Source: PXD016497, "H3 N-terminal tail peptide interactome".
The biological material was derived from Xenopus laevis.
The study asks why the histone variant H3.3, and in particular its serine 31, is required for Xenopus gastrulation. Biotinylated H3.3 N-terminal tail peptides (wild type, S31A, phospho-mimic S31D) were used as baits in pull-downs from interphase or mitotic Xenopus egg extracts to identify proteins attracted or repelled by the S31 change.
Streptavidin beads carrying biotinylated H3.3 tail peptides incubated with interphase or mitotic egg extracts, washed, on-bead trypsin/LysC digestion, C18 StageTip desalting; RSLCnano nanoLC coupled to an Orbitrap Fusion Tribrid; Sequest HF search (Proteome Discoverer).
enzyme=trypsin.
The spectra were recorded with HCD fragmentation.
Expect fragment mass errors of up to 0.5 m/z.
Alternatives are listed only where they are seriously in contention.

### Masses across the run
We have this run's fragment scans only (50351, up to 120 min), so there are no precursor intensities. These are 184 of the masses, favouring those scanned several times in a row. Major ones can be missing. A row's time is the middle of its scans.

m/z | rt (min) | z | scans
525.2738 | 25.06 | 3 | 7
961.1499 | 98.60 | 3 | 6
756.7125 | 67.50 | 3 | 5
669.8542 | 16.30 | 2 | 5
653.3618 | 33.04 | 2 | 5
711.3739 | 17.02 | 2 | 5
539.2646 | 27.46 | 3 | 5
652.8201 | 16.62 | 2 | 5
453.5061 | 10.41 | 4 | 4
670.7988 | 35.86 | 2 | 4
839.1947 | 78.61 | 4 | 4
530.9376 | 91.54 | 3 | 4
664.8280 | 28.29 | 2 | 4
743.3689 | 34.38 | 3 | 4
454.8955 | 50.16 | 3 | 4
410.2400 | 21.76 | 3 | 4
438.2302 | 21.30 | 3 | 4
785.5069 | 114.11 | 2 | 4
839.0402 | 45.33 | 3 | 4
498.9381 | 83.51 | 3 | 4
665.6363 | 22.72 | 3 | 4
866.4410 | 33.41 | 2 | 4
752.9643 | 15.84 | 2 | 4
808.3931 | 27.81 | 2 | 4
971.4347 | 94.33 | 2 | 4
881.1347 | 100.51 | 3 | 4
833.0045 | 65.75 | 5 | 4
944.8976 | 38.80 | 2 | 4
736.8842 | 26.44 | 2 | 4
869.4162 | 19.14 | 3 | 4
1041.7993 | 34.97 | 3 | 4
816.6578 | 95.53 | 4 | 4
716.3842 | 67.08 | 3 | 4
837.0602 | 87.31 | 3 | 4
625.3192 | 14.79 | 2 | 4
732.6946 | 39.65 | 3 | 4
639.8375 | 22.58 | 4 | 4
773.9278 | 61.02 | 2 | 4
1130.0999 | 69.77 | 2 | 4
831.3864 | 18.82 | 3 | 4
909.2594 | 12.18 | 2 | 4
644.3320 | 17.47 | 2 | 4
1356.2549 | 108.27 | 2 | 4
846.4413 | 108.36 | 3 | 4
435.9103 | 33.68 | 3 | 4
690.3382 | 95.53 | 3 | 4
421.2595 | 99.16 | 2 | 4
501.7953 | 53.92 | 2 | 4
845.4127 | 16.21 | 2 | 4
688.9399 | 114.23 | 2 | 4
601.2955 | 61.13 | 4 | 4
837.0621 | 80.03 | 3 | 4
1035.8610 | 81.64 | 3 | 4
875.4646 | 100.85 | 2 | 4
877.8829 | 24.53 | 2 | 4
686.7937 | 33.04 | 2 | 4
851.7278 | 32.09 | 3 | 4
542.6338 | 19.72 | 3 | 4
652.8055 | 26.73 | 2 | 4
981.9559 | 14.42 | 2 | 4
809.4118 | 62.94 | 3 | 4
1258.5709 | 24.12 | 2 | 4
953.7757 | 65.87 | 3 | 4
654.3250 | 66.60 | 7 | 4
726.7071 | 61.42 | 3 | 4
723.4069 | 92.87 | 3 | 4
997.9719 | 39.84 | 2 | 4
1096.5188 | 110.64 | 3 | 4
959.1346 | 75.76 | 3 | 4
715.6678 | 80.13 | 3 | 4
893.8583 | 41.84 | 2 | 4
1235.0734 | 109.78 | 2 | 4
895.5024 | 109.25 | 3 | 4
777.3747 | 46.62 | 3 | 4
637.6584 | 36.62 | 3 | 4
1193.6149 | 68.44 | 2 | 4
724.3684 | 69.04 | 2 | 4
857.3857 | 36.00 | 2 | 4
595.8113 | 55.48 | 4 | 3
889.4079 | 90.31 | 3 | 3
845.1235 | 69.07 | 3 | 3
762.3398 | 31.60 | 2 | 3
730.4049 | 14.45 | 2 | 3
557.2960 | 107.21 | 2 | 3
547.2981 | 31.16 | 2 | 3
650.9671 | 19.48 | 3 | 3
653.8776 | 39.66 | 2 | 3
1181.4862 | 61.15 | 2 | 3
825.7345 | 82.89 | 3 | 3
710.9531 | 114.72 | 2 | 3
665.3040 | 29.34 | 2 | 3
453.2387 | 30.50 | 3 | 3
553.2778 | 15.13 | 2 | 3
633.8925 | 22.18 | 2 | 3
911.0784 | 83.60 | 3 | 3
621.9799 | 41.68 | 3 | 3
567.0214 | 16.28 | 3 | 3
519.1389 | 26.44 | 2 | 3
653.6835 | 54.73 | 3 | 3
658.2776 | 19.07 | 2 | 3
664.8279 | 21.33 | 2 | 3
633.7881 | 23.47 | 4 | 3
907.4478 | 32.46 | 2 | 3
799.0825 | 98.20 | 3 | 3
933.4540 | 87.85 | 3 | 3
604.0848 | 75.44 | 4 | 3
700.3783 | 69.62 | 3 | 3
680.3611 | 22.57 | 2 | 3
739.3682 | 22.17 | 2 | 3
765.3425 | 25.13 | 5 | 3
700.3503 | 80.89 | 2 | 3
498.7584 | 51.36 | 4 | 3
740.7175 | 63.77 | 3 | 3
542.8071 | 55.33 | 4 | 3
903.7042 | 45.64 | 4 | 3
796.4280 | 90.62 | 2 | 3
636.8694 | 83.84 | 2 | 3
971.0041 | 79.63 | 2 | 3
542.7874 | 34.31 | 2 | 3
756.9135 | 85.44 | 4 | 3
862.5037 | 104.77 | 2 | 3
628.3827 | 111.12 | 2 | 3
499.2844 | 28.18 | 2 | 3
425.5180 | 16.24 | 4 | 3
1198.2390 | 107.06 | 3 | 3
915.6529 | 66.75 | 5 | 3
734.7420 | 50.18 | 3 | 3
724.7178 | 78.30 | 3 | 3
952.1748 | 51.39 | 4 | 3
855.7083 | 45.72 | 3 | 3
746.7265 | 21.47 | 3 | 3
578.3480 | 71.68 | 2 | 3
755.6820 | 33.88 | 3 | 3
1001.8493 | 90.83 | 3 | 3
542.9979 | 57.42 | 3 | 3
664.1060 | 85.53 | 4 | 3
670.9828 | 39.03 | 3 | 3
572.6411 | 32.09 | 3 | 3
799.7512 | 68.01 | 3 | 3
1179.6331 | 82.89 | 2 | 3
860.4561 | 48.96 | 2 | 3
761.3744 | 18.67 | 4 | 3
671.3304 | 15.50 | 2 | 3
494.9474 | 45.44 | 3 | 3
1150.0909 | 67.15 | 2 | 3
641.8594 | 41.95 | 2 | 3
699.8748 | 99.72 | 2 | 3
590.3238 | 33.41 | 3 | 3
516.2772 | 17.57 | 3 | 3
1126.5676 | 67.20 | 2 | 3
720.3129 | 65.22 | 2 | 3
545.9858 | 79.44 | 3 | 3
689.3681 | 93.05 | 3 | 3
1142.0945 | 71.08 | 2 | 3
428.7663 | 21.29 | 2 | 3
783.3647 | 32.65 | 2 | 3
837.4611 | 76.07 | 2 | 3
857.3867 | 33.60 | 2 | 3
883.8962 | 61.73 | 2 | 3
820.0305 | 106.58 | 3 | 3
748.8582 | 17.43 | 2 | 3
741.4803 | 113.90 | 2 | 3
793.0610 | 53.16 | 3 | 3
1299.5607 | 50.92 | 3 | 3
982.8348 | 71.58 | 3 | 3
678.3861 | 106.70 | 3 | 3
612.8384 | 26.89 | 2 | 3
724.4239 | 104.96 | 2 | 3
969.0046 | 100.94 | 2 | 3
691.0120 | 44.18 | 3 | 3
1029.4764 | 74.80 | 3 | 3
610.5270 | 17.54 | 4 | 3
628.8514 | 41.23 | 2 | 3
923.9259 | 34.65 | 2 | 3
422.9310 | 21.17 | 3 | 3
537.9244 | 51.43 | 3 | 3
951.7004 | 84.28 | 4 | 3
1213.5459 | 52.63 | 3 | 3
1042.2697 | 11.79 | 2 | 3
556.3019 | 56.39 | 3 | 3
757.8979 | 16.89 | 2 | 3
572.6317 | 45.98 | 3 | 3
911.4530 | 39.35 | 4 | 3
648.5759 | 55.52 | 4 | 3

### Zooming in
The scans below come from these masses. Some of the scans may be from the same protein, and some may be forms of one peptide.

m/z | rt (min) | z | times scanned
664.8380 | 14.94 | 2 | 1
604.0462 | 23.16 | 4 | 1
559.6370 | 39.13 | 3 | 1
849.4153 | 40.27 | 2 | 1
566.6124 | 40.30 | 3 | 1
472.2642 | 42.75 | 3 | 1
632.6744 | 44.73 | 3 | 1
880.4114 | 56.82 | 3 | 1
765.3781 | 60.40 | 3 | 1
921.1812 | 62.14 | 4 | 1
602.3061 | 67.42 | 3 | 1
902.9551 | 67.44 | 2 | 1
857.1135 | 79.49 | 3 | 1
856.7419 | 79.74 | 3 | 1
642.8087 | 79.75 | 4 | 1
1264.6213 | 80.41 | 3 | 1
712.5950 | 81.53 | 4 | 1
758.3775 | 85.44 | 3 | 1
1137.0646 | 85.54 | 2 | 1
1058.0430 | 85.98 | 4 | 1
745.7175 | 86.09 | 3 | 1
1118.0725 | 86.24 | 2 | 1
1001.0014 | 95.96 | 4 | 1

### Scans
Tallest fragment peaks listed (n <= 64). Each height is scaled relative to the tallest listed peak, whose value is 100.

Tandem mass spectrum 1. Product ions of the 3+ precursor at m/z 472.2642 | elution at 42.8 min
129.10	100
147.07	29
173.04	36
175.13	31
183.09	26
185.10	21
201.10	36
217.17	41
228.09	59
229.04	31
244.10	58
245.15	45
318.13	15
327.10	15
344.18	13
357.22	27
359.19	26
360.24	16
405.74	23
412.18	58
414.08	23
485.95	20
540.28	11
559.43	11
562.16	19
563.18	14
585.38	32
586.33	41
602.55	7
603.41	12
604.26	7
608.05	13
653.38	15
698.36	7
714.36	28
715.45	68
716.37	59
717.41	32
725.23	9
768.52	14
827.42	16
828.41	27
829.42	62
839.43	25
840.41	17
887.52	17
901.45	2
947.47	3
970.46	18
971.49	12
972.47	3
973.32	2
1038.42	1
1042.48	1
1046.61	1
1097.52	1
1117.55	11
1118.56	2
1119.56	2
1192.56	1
Possible sequences:
1. LSPFMADIKPAPK [99%]
From: Filamin-A isoform X1 (LOC108699999, A0A8J1LP05)
Interpreted peaks:
- y1-H2O, 129.10
- y4, 412.18
- y2, 244.10
- b11²⁺, 586.33
- b2, 201.10
- a2, 173.04
- y1, 147.07
- b2-H2O, 183.09
- y8, 839.43
- y11³⁺, 405.74
- y9²⁺, 485.95
- y9, 970.46
- y8 13C, 840.41
- y6²⁺, 327.10
- y6, 653.38
- y7, 768.52
- y11²⁺, 608.05
- y9 13C, 971.49
- y5, 540.28
- y10, 1117.55
- y10²⁺, 559.43
- y10 13C, 1118.56

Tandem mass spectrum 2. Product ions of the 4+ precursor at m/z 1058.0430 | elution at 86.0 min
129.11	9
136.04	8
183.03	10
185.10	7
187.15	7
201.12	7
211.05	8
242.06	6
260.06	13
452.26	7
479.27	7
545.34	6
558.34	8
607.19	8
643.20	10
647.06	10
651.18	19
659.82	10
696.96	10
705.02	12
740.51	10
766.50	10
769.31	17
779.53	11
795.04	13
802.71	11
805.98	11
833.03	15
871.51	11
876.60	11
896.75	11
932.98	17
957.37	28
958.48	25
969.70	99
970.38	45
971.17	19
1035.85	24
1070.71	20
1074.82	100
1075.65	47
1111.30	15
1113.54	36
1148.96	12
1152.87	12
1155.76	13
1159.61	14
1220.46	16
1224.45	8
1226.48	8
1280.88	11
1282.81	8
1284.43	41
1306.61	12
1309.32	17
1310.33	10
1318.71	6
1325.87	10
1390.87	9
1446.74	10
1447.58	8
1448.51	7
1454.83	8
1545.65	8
Possible sequences:
1. FIPREEGPYEVEVTYDGVPIPGSPFPVEAVPSTNPSKVK at M+1 [90%]
From: Filamin-A isoform X1 (LOC108699999, A0A8J1LP05)
Interpreted peaks:
- y21²⁺, 1074.82
- y19²⁺, 969.70
- y9, 957.37
- y23²⁺, 1152.87
- b24-NH3²⁺ or b24-H2O²⁺, 1306.61
- b12, 1446.74
- b5, 643.20
- b11²⁺, 659.82
- y19³⁺, 647.06
- y1-H2O, 129.11
- y25-H2O²⁺, 1282.81
- b13, 1545.65
- y5, 558.34
- immonium Y, 136.04
- b12 13C, 1447.58
- y9²⁺, 479.27
- b9²⁺, 545.34

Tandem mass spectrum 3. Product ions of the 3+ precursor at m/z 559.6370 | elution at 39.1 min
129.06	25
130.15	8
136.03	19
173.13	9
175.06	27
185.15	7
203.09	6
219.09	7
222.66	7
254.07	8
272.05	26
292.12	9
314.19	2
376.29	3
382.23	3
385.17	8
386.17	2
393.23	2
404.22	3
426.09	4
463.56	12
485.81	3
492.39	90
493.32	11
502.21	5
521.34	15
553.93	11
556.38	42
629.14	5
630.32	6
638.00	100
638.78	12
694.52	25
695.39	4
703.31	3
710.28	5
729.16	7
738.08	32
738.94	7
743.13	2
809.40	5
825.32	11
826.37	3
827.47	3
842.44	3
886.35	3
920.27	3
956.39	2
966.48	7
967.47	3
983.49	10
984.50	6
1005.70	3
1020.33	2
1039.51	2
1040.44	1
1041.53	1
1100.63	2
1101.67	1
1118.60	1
Possible sequences:
1. DSSLYKPALEELRR [99%]
From: a variant or close relative of 26S proteasome non-ATPase regulatory subunit 2 (XELAEV_18027426mg, A0A974HKA0)
Interpreted peaks:
- y10²⁺, 638.00
- y8²⁺, 492.39
- y9²⁺, 556.38
- y12²⁺, 738.08
- y1, 175.06
- b3-H2O, 272.05
- y11²⁺, 694.52
- immonium Y, 136.03
- y13³⁺, 521.34
- y11³⁺, 463.56
- p-H2O³⁺, 553.93
- y8, 983.49
- b4-H2O, 385.17
- b2-H2O, 185.15
- y3²⁺, 222.66
- y8-NH3, 966.48
- b2, 203.09
- y8 13C, 984.50
- y8-NH3 13C, 967.47
- y7, 886.35
- y2-NH3, 314.19
- b4-H2O 13C, 386.17

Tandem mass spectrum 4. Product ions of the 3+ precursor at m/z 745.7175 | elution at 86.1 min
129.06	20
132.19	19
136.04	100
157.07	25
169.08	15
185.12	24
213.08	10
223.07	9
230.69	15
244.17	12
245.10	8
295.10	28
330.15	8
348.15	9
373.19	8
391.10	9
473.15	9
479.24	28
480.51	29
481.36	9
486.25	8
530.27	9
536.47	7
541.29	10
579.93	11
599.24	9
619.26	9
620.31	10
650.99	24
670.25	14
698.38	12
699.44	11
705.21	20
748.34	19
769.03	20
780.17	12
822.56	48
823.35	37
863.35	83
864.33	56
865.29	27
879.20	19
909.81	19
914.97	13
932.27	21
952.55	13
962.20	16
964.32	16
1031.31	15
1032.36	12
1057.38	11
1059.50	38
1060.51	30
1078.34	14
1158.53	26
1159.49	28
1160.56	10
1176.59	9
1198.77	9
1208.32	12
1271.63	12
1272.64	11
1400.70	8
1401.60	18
Possible sequences:
1. RFSPMEDPVVIEKDLPSYL [99%]
From: a variant or close relative of Glutathione peroxidase (gpx4.S, A0A8J0QEN5)
Interpreted peaks:
- immonium Y, 136.04
- b7, 863.35
- b7 13C, 864.33
- b14²⁺, 822.56
- b9, 1059.50
- b9 13C, 1060.51
- y4, 479.24
- y2, 295.10
- b10, 1158.53
- a1, 129.06
- b15²⁺, 879.20
- b6, 748.34
- y1, 132.19
- b17-H2O²⁺, 962.20
- b11, 1271.63
- b10²⁺ or y10-H2O²⁺, 579.93
- b11 13C, 1272.64
- b3, 391.10
- b5, 619.26
- y10, 1176.59
- b9²⁺ or y9-H2O²⁺, 530.27
- b12, 1400.70
- b3-H2O, 373.19

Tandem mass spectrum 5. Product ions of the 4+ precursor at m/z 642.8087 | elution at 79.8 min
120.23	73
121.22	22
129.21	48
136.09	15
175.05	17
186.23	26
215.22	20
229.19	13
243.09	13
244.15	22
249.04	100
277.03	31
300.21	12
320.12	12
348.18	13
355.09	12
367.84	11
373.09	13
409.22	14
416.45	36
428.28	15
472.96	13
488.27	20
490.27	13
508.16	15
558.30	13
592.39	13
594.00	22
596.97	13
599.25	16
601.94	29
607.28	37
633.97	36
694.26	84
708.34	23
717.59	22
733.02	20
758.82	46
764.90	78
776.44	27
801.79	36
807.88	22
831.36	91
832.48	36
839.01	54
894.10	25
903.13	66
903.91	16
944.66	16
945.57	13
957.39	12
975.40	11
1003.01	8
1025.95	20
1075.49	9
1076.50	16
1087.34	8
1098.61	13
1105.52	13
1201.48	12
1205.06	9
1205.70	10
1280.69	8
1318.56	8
Possible sequences:
1. FEENMIKDEDIEMLHSVVSFR [99%]
From: Sulfotransferase (MGC85017, Q5EAW0)
Interpreted peaks:
- a2, 249.04
- y7, 831.36
- y6, 694.26
- y19³⁺, 764.90
- immonium F, 120.23
- y15²⁺, 903.13
- y14²⁺, 839.01
- y5, 607.28
- y7²⁺, 416.45
- y7 13C, 832.48
- b2, 277.03
- y15-H2O²⁺, 894.10
- y20³⁺, 807.88
- y1, 175.05
- y8, 944.66
- y4, 508.16
- y3, 409.22
- y4-H2O, 490.27
- y8²⁺, 472.96
- y9, 1075.49

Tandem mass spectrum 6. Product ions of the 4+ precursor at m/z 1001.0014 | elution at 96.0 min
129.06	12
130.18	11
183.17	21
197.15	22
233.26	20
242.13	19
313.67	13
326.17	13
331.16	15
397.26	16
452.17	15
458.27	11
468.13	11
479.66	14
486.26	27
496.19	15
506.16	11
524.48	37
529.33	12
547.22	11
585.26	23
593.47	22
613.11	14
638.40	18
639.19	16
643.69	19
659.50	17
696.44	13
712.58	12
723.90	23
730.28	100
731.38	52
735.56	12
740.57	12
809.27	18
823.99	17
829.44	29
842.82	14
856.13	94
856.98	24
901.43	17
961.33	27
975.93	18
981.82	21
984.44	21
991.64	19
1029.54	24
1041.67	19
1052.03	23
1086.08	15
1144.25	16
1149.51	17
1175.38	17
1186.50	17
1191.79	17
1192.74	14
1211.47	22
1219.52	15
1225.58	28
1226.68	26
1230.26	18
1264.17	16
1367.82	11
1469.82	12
Possible sequences:
1. FIPREEGPYEVEVTYDGVPIPGSPFPVEAVPSTNPSK [90%]
From: Filamin-A isoform X1 (LOC108699999, A0A8J1LP05)
Interpreted peaks:
- y7, 730.28
- y17²⁺, 856.13
- y7 13C, 731.38
- y8 or b7, 829.44
- y12, 1225.58
- y19²⁺, 961.33
- y12 13C, 1226.68
- y10, 1029.54
- b12²⁺, 723.90
- a2, 233.26
- b17²⁺, 991.64
- b14²⁺, 823.99
- b11²⁺, 659.50
- y3, 331.16
- y14, 1469.82
- y1-H2O, 129.06
- y14²⁺, 735.56

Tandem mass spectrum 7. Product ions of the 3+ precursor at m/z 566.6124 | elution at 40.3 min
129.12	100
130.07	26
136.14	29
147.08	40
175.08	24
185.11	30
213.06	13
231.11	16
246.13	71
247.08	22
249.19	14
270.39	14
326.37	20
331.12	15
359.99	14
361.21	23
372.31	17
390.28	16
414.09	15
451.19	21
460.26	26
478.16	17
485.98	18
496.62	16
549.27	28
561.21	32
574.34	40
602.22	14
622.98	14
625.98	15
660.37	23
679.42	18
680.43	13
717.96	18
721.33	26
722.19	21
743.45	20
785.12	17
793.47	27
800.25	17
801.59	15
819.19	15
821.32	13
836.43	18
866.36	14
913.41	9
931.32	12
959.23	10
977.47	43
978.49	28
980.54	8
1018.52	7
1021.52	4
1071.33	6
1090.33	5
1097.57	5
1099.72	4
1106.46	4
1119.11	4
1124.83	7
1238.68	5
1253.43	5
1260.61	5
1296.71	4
Possible sequences:
1. GVFREATTDFNVDAR [99%]
From: a variant or close relative of Filamin-A isoform X1 (LOC108699999, A0A8J1LP05)
Interpreted peaks:
- a2, 129.12
- y2, 246.13
- b9, 977.47
- y5, 574.34
- b9 13C, 978.49
- y6, 721.33
- y4 or b4, 460.26
- y1, 175.08
- y3, 361.21
- b6, 660.37
- b13-H2O²⁺, 717.96
- y7, 836.43
- b7-H2O²⁺, 372.31
- b4²⁺ or y4²⁺, 231.11
- y14²⁺, 821.32
- b10-H2O, 1106.46
- y9-NH3, 1021.52

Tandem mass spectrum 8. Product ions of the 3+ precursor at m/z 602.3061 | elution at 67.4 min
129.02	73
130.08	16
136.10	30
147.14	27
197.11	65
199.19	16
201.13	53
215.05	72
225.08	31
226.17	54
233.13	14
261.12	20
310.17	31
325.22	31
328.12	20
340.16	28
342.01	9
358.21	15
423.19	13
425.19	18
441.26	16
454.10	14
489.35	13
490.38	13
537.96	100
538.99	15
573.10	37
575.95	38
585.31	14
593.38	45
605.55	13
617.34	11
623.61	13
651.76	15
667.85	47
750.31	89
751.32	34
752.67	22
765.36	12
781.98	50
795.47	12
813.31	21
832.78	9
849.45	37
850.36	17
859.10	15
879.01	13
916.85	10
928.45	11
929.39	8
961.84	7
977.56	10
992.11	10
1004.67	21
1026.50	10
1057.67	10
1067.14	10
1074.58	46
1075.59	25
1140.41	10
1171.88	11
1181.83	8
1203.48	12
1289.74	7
Possible sequences:
1. ELDIMEPKVPDDIYK [99%]
From: 26S proteasome non-ATPase regulatory subunit 2 (XELAEV_18027426mg, A0A974HKA0)
Interpreted peaks:
- y9²⁺, 537.96
- y6, 750.31
- y1-H2O, 129.02
- a2, 215.05
- y13²⁺, 781.98
- y11²⁺, 667.85
- y9, 1074.58
- y7, 849.45
- y6 13C, 751.32
- b2-H2O, 225.08
- y2, 310.17
- immonium Y, 136.10
- b3-H2O, 340.16
- y1, 147.14
- y9 13C, 1075.59
- y7²⁺, 425.19
- y7 13C, 850.36
- b3, 358.21
- y3, 423.19
- y8²⁺, 489.35
- y10, 1203.48
- y8, 977.56

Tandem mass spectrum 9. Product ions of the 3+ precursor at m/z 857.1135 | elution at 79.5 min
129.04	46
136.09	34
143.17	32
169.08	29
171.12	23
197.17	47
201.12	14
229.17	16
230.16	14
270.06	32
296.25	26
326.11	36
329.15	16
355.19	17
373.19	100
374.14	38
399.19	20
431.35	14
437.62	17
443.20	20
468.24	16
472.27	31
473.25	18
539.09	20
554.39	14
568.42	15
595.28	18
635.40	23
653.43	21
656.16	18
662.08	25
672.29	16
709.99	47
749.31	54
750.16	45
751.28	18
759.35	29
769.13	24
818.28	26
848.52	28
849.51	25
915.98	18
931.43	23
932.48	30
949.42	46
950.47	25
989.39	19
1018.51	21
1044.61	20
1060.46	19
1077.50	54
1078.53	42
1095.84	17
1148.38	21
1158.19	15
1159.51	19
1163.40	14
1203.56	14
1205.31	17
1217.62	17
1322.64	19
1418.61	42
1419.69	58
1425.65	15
Possible sequences:
1. GIVEPVEVVDNGNGIQTVNYVPTR [70%]
2. GIVEPVEIVDNGNGVQTVNYVPTR [30%]
From: a variant or close relative of Filamin-A isoform X1 (LOC108699999, A0A8J1LP05), if the peptide is right
Interpreted peaks, assuming the first:
- y3, 373.19
- y6, 749.31
- y9, 1077.50
- y13²⁺, 709.99
- y8, 949.42
- y13, 1418.61
- y9 13C, 1078.53
- immonium Y, 136.09
- b3, 270.06
- a2, 143.17
- y4, 472.27
- y8-NH3, 932.48
- y7, 848.52
- b13²⁺, 662.08
- y8 13C, 950.47
- y8-H2O, 931.43
- y5, 635.40
- b2, 171.12
- b4, 399.19
- b13, 1322.64
- y9-NH3, 1060.46
- b6, 595.28
- y3-H2O, 355.19
- a5, 468.24
- y12-H2O²⁺, 672.29

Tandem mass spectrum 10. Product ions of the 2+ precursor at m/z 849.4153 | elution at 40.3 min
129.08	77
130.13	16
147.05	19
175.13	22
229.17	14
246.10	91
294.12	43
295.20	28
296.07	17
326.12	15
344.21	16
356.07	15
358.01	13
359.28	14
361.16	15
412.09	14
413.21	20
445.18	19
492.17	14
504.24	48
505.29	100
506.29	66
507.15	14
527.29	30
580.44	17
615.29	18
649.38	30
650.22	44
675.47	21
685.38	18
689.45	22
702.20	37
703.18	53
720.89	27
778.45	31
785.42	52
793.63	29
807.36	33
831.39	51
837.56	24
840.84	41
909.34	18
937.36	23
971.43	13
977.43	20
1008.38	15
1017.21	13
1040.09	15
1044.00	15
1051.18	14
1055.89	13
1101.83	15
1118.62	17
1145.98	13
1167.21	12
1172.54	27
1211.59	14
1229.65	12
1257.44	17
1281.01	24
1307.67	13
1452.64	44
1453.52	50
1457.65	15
Same neutral mass as scan 7, in a different charge state and at about the same time. The peaks in common include scan 7's b9, y1, y2 and y3.
Possible sequences:
1. GVFREATTDFNVDAR [90%]
From: a variant or close relative of Filamin-A isoform X1 (LOC108699999, A0A8J1LP05)
Interpreted peaks:
- y2, 246.10
- a2, 129.08
- b13 13C, 1453.52
- b13, 1452.64
- p-H2O²⁺, 840.84
- y8, 937.36
- y1, 175.13
- b9, 977.43
- y3, 361.16
- y2-NH3, 229.17

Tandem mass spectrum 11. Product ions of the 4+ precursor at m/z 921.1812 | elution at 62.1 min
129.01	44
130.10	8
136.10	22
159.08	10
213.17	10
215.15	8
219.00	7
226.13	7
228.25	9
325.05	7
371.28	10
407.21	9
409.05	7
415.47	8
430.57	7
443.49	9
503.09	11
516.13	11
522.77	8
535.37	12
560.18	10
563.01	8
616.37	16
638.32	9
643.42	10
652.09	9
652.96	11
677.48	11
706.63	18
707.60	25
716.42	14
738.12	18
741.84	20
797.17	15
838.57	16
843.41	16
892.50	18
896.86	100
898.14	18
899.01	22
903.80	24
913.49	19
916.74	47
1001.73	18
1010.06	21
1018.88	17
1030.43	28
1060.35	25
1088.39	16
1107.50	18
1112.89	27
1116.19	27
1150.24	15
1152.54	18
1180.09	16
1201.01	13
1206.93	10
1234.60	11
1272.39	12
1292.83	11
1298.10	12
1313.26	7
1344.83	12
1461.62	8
Possible sequences: no confident match

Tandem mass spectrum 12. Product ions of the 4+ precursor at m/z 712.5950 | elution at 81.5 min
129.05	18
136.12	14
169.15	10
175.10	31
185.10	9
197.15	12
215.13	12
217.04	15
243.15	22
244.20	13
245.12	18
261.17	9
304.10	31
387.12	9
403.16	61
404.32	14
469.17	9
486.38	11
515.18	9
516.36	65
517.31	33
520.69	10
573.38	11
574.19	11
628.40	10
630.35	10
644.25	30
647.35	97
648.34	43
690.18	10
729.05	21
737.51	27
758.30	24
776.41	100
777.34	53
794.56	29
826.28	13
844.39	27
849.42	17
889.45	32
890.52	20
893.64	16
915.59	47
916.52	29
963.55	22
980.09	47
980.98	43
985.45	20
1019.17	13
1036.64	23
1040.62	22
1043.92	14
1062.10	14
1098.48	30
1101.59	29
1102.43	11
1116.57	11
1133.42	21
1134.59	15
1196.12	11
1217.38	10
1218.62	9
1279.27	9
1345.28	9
Possible sequences:
1. KEEQELSEEDKQLQDELEMLVER [99%]
From: 26S proteasome non-ATPase regulatory subunit 2 (XELAEV_18027426mg, A0A974HKA0)
Interpreted peaks:
- y6, 776.41
- y5, 647.35
- y4, 516.36
- y3, 403.16
- y6 13C, 777.34
- b15²⁺, 915.59
- b16²⁺, 980.09
- y5 13C, 648.34
- y7, 889.45
- y1, 175.10
- y2, 304.10
- b5, 644.25
- b7, 844.39
- b12²⁺, 737.51
- b17²⁺, 1036.64
- y9, 1133.42
- y7 13C, 890.52
- y9 13C, 1134.59
- y3 13C, 404.32
- b7-H2O, 826.28
- b10, 1217.38
- y5-NH3, 630.35
- b3, 387.12
- b4, 515.18

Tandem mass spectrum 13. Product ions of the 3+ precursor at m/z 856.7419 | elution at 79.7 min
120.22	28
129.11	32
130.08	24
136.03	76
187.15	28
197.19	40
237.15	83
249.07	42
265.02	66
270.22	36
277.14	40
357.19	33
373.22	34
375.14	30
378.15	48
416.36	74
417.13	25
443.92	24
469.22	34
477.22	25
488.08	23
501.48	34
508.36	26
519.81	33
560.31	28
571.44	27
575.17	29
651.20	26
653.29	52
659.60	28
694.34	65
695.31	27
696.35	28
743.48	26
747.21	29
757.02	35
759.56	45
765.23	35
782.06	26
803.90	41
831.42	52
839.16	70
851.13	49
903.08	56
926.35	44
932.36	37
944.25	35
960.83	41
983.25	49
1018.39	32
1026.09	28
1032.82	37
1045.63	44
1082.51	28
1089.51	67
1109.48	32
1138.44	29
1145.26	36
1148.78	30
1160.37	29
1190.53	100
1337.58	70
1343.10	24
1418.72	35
Same neutral mass as scan 5, in a different charge state and at about the same time. Shared peaks include scan 5's b2, y4, y6, y7, y7²⁺, y14²⁺ and y15²⁺.
Possible sequences:
1. FEENMIKDEDIEMLHSVVSFR [99%]
From: Sulfotransferase (MGC85017, Q5EAW0)
Interpreted peaks:
- y7²⁺, 416.36
- y14²⁺, 839.16
- y6, 694.34
- y15²⁺, 903.08
- y7, 831.42
- a3, 378.15
- a2, 249.07
- b2, 277.14
- b12²⁺ or b6-NH3, 747.21
- y18²⁺, 1082.51
- y11²⁺, 659.60
- immonium F, 120.22
- y6 13C, 695.31
- y4, 508.36
- b5, 651.20

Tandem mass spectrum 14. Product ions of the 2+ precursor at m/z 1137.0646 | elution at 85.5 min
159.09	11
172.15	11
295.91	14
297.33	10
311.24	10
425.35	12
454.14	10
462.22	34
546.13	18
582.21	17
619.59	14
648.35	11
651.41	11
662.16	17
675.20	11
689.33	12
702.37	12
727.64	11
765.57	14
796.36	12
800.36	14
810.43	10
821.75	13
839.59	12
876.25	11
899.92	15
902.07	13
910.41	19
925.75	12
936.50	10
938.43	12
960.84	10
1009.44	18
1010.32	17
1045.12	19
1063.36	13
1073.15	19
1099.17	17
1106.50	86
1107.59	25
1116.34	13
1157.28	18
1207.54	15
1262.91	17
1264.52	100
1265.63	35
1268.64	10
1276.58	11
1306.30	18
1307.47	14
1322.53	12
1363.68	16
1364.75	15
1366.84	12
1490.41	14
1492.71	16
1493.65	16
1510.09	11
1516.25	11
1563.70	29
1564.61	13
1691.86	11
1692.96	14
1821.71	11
Possible sequences:
1. AGGPGLEQAEVGTPAEFSIWTR [99%]
From: Filamin-A isoform X1 (LOC108699999, A0A8J1LP05)
Interpreted peaks:
- y11 or b14, 1264.52
- y9, 1106.50
- y3, 462.22
- y14, 1563.70
- y9 13C, 1107.59
- b10, 910.41
- y20²⁺, 1073.15
- y8 or b11, 1009.44
- y5, 662.16
- b7, 582.21
- y12, 1363.68
- y13, 1492.71
- y13 13C, 1493.65
- y12 13C, 1364.75
- y10, 1207.54
- y15 13C, 1692.96
- y14 13C, 1564.61
- y16-H2O²⁺, 902.07
- y7, 938.43
- y15, 1691.86
- immonium W, 159.09

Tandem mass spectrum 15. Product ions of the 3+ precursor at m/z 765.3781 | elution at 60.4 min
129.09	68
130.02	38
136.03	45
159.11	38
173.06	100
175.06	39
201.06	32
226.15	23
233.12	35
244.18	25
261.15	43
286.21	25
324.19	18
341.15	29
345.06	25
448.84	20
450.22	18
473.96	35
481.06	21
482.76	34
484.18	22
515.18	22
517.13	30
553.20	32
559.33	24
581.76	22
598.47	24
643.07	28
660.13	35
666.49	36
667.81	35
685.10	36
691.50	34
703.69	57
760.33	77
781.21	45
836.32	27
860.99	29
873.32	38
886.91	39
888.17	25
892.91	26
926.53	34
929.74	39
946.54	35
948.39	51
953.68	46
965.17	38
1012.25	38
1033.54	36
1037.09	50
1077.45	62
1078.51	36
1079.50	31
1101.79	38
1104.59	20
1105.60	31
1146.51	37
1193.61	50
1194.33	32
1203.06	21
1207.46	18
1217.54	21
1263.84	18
Possible sequences:
1. YRLLGSEEELASWGHEYVR [99%]
From: 26S proteasome non-ATPase regulatory subunit 2 (XELAEV_18027426mg, A0A974HKA0) (or a close relative)
Interpreted peaks:
- y6, 760.33
- b9, 1077.45
- b8, 948.39
- immonium Y, 136.03
- y1, 175.06
- b16²⁺, 929.74
- immonium W, 159.11
- b9 13C, 1078.51
- y8, 1033.54
- y7, 946.54
- y9²⁺, 553.20
- y10, 1217.54
- y9, 1104.59

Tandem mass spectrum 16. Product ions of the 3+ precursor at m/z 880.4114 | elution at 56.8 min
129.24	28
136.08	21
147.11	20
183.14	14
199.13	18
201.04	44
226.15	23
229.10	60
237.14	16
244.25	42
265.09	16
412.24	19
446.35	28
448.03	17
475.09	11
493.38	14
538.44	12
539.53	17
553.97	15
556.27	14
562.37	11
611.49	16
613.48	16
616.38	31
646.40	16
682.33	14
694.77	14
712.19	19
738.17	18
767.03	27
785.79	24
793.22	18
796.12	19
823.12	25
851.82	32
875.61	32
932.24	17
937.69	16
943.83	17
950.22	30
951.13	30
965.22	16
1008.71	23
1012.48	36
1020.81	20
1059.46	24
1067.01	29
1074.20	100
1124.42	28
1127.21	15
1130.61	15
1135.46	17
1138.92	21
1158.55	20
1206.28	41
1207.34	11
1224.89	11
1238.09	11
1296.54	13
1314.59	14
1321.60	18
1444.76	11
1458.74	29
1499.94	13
Possible sequences:
1. VEYTPYEEGIHSVDVSYDGSPAPK [99%]
From: a variant or close relative of Filamin-A isoform X1 (LOC108699999, A0A8J1LP05)
Interpreted peaks:
- y20²⁺, 1074.20
- b2, 229.10
- a2, 201.04
- y2, 244.25
- y22²⁺, 1206.28
- y14, 1458.74
- y21²⁺, 1124.42
- y2-H2O, 226.15
- immonium Y, 136.08
- y1, 147.11
- y4, 412.24
- y13, 1321.60
- y18²⁺, 943.83
- y11, 1135.46
- y6, 556.27
- b4, 493.38
- b23-H2O²⁺, 1238.09

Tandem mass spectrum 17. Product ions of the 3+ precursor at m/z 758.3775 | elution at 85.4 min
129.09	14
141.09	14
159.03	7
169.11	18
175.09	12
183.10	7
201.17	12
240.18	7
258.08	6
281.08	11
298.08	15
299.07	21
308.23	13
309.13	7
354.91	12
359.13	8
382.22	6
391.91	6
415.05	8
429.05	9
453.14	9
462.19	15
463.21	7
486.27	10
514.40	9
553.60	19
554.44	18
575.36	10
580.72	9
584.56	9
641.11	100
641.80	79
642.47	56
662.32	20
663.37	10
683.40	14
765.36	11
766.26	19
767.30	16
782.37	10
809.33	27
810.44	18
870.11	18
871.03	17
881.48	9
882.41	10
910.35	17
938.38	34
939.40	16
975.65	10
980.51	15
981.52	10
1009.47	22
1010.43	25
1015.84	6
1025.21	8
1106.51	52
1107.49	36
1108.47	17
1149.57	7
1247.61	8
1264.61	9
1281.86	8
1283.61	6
Same neutral mass as scan 14, at another charge and at about the same time. The peaks in common include that scan's b10, y3, y5, y7 and y9.
Possible sequences:
1. AGGPGLEQAEVGTPAEFSIWTR [99%]
From: Filamin-A isoform X1 (LOC108699999, A0A8J1LP05)
Interpreted peaks:
- y9, 1106.51
- y9 13C, 1107.49
- y7, 938.38
- y6, 809.33
- y8 or b11, 1009.47
- y5, 662.32
- y6 13C, 810.44
- b10, 910.35
- y7 13C, 939.40
- y3, 462.19
- b2, 129.09
- y1, 175.09
- a10, 882.41
- y14²⁺, 782.37
- y5 13C, 663.37
- y4, 575.36
- b13²⁺, 584.56
- b6, 453.14
- y11 or b14, 1264.61
- b13-H2O, 1149.57
- immonium W, 159.03
- y2-H2O, 258.08

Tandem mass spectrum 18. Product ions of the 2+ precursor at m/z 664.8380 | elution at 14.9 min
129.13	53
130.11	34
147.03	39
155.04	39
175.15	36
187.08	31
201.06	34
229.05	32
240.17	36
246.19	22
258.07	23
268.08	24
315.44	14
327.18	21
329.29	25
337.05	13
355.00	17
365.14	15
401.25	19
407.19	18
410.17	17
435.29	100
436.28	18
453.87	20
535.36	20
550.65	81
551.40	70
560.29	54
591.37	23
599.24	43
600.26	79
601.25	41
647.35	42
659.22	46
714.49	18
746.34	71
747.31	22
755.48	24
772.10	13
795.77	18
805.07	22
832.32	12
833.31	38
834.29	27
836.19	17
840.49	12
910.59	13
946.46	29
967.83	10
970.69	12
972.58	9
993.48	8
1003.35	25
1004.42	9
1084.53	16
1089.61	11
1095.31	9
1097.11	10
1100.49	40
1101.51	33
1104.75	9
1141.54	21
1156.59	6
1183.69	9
Possible sequences:
1. VEPGLSPDNSSVK [99%]
From: a variant or close relative of Filamin-A isoform X1 (LOC108699999, A0A8J1LP05)
Interpreted peaks:
- y11²⁺, 550.65
- y7, 746.34
- y1-H2O, 129.13
- y11, 1100.49
- y1, 147.03
- y8, 833.31
- a2, 201.06
- y11 13C, 1101.51
- b2, 229.05
- y9, 946.46
- y10, 1003.35
- y7 13C, 747.31
- y2, 246.19
- b4-H2O, 365.14
- y10 13C, 1004.42

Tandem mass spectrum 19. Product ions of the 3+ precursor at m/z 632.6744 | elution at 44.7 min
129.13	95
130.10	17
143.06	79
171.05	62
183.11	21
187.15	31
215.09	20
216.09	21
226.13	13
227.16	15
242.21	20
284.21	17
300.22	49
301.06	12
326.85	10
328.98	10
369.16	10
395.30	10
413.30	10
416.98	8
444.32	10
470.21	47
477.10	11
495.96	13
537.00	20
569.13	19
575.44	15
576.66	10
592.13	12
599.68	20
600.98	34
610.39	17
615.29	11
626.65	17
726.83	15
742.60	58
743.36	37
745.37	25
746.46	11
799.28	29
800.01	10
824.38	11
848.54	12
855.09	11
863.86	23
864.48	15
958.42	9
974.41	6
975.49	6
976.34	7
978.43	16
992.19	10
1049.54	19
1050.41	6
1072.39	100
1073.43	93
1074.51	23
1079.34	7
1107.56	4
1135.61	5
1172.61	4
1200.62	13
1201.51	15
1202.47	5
Possible sequences:
1. AVEIGLIKPTESAEREGP [90%]
From: Protein unc-45 homolog A (unc45a.L, A0A8J1MMU3)
Interpreted peaks:
- y10, 1072.39
- a2, 143.06
- b2, 171.05
- y14²⁺, 742.60
- b3, 300.22
- b5, 470.21
- y11²⁺, 600.98
- y15²⁺, 799.28
- y7, 745.37
- y16²⁺, 863.86
- y10²⁺, 537.00
- p-H2O³⁺, 626.65
- b16³⁺, 575.44
- y11, 1200.62
- b8, 824.38
- y7 13C, 746.46
- b4, 413.30
- y9, 975.49

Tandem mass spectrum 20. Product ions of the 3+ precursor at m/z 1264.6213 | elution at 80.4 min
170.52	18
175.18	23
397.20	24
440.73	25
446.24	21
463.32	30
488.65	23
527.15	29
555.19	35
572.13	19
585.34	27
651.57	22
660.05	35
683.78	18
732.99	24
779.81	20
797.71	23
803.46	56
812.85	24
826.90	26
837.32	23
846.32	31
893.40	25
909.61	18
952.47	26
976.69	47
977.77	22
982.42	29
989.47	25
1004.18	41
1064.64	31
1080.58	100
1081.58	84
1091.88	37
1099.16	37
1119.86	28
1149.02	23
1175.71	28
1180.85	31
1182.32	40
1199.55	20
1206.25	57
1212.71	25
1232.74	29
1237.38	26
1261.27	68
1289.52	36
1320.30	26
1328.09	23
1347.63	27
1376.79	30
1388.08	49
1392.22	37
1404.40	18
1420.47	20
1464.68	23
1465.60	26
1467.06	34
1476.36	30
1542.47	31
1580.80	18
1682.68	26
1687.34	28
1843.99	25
Possible sequences:
1. IRVGEPGQAGDPGMVSAYGPGLEGGTTGSAAEFIVNTTK [90%]
From: Filamin-A isoform X1 (LOC108699999, A0A8J1LP05)
Interpreted peaks:
- b11, 1080.58
- b11 13C, 1081.58
- y21²⁺, 1004.18
- b5, 555.19
- y32²⁺, 1542.47
- y11, 1180.85
- y4, 463.32
- b30-H2O²⁺, 1376.79
- b14-H2O or y28-H2O²⁺, 1347.63
- y17, 1682.68
- b15 13C, 1465.60
- b18²⁺, 893.40
- b15²⁺, 732.99
- b24²⁺, 1149.02
- b8, 837.32
- b15, 1464.68
- y3²⁺, 175.18
- y4-NH3, 446.24
- b14²⁺, 683.78

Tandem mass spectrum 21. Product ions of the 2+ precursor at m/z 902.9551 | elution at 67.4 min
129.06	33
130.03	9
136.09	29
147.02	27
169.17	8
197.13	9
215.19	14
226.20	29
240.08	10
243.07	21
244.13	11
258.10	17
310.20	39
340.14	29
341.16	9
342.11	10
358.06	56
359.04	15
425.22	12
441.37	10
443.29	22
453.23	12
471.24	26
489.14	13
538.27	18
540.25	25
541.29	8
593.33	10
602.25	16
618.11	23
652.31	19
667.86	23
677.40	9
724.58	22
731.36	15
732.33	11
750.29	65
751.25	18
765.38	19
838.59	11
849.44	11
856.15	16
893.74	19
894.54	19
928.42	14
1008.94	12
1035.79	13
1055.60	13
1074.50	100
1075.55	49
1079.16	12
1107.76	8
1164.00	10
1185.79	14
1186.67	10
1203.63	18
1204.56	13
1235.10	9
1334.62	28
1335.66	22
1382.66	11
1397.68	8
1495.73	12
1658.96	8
The same neutral mass as scan 8, at another charge and at about the same time. The peaks in common include scan 8's y2, y6, y7, y7²⁺, y8²⁺, y9, y10 and y11²⁺.
Possible sequences:
1. ELDIMEPKVPDDIYK [99%]
From: 26S proteasome non-ATPase regulatory subunit 2 (XELAEV_18027426mg, A0A974HKA0)
Interpreted peaks:
- y9, 1074.50
- y6, 750.29
- b3, 358.06
- y9 13C, 1075.55
- y2, 310.20
- y1-H2O, 129.06
- immonium Y, 136.09
- b3-H2O, 340.14
- y11, 1334.62
- y1, 147.02
- b4, 471.24
- y11²⁺, 667.86
- a4, 443.29
- y11 13C, 1335.66
- y12²⁺, 724.58
- b2, 243.07
- p-H2O²⁺, 893.74
- y4, 538.27
- y6 13C, 751.25
- y10, 1203.63
- b5, 602.25
- b6, 731.36
- b3 13C, 359.04
- a2, 215.19
- a8, 928.42
- b9, 1055.60
- y10 13C, 1204.56
- y8²⁺, 489.14
- y7²⁺, 425.22
- b4-H2O, 453.23
- b13, 1495.73
- y14²⁺, 838.59
- y7, 849.44
- b12, 1382.66

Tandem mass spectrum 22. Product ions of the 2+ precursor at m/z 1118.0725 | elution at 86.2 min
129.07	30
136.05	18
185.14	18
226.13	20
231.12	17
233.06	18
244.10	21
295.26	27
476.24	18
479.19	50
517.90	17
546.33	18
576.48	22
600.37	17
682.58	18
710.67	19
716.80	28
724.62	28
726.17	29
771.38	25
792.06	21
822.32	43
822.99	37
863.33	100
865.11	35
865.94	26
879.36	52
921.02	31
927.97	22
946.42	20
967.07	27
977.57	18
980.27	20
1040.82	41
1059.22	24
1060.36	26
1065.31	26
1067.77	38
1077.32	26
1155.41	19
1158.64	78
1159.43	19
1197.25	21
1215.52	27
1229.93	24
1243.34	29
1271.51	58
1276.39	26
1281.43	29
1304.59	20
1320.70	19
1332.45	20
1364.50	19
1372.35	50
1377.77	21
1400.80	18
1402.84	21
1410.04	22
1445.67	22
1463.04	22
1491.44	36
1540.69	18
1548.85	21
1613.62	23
The same neutral mass as scan 4, in a different charge state and at about the same time. Recurring here: that scan's b7, b10, b11, b12, b14²⁺, b15²⁺, y2 and y4.
Possible sequences:
1. RFSPMEDPVVIEKDLPSYL [99%]
From: a variant or close relative of Glutathione peroxidase (gpx4.S, A0A8J0QEN5)
Interpreted peaks:
- b7, 863.33
- b10, 1158.64
- b11, 1271.51
- b15²⁺, 879.36
- y4, 479.19
- b14²⁺, 822.32
- a1, 129.07
- y2, 295.26
- y9, 1077.32
- y8-H2O, 946.42
- immonium Y, 136.05
- b12, 1400.80

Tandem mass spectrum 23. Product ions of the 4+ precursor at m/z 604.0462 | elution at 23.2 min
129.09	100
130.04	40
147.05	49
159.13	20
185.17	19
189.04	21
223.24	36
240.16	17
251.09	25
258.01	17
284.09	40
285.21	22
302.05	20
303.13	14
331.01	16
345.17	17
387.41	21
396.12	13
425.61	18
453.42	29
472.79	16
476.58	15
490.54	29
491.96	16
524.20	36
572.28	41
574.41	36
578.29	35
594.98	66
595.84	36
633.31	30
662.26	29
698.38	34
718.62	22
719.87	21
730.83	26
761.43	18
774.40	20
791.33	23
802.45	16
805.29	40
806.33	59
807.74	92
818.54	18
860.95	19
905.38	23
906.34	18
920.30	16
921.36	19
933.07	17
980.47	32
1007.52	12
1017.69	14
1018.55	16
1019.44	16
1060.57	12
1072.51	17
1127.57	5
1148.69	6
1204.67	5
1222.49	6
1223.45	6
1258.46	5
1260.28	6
Possible sequences:
1. HLSGEVAKEWQEVEEGDKSQK [99%]
From: 26S proteasome non-ATPase regulatory subunit 2 (XELAEV_18027426mg, A0A974HKA0)
Interpreted peaks:
- y1-H2O, 129.09
- y1, 147.05
- a2, 223.24
- b5, 524.20
- b11²⁺, 633.31
- y6, 662.26
- b2, 251.09
- y7, 791.33
- b16²⁺, 905.38
- immonium W, 159.13
- y7-NH3, 774.40
- y3-NH3, 345.17
- y2-NH3, 258.01
- y8, 920.30
- y9, 1019.44
- y7²⁺, 396.12
- y10, 1148.69
- y11-H2O, 1258.46

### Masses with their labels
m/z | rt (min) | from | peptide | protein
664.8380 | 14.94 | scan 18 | VEPGLSPDNSSVK | a variant or close relative of Filamin-A isoform X1 (A0A8J1LP05)
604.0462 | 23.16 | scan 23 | HLSGEVAKEWQEVEEGDKSQK | 26S proteasome non-ATPase regulatory subunit 2 (A0A974HKA0)
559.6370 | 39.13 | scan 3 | DSSLYKPALEELRR | a variant or close relative of 26S proteasome non-ATPase regulatory subunit 2 (A0A974HKA0)
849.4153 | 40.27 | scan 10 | GVFREATTDFNVDAR | a variant or close relative of Filamin-A isoform X1 (A0A8J1LP05)
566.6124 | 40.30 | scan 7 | GVFREATTDFNVDAR | a variant or close relative of Filamin-A isoform X1 (A0A8J1LP05)
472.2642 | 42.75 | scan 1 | LSPFMADIKPAPK | Filamin-A isoform X1 (A0A8J1LP05)
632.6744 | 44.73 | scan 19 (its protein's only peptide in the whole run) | AVEIGLIKPTESAEREGP | unc45a.L (rests on one peptide)
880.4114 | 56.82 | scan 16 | VEYTPYEEGIHSVDVSYDGSPAPK | a variant or close relative of Filamin-A isoform X1 (A0A8J1LP05)
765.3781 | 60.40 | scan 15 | YRLLGSEEELASWGHEYVR | 26S proteasome non-ATPase regulatory subunit 2 (A0A974HKA0) (or a close relative)
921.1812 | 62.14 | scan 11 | unknown | -
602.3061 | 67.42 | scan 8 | ELDIMEPKVPDDIYK | 26S proteasome non-ATPase regulatory subunit 2 (A0A974HKA0)
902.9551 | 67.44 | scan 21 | ELDIMEPKVPDDIYK | 26S proteasome non-ATPase regulatory subunit 2 (A0A974HKA0)
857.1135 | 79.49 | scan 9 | GIVEPVEVVDNGNGIQTVNYVPTR (uncertain) | a variant or close relative of Filamin-A isoform X1 (A0A8J1LP05), if the peptide is right
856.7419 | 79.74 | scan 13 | FEENMIKDEDIEMLHSVVSFR | Sulfotransferase (Q5EAW0)
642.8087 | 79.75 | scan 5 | FEENMIKDEDIEMLHSVVSFR | Sulfotransferase (Q5EAW0)
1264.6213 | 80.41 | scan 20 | IRVGEPGQAGDPGMVSAYGPGLEGGTTGSAAEFIVNTTK | Filamin-A isoform X1 (A0A8J1LP05)
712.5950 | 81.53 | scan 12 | KEEQELSEEDKQLQDELEMLVER | 26S proteasome non-ATPase regulatory subunit 2 (A0A974HKA0)
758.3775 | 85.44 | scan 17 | AGGPGLEQAEVGTPAEFSIWTR | Filamin-A isoform X1 (A0A8J1LP05)
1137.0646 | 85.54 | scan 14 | AGGPGLEQAEVGTPAEFSIWTR | Filamin-A isoform X1 (A0A8J1LP05)
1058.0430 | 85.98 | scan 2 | FIPREEGPYEVEVTYDGVPIPGSPFPVEAVPSTNPSKVK at M+1 | Filamin-A isoform X1 (A0A8J1LP05)
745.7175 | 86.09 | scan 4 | RFSPMEDPVVIEKDLPSYL | a variant or close relative of gpx4.S
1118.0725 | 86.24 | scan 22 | RFSPMEDPVVIEKDLPSYL | a variant or close relative of gpx4.S
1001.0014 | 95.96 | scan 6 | FIPREEGPYEVEVTYDGVPIPGSPFPVEAVPSTNPSK | Filamin-A isoform X1 (A0A8J1LP05)

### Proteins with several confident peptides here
- Scans 1, 2, 6, 7, 10, 14, 16, 17, 18 and 20: 8 peptides of Filamin-A isoform X1 (LOC108699999, A0A8J1LP05) or of its close relatives. Scan 9 may belong here too.
- Scans 3, 8, 12, 15, 21 and 23: 5 peptides of 26S proteasome non-ATPase regulatory subunit 2 (XELAEV_18027426mg, A0A974HKA0) or of its close relatives.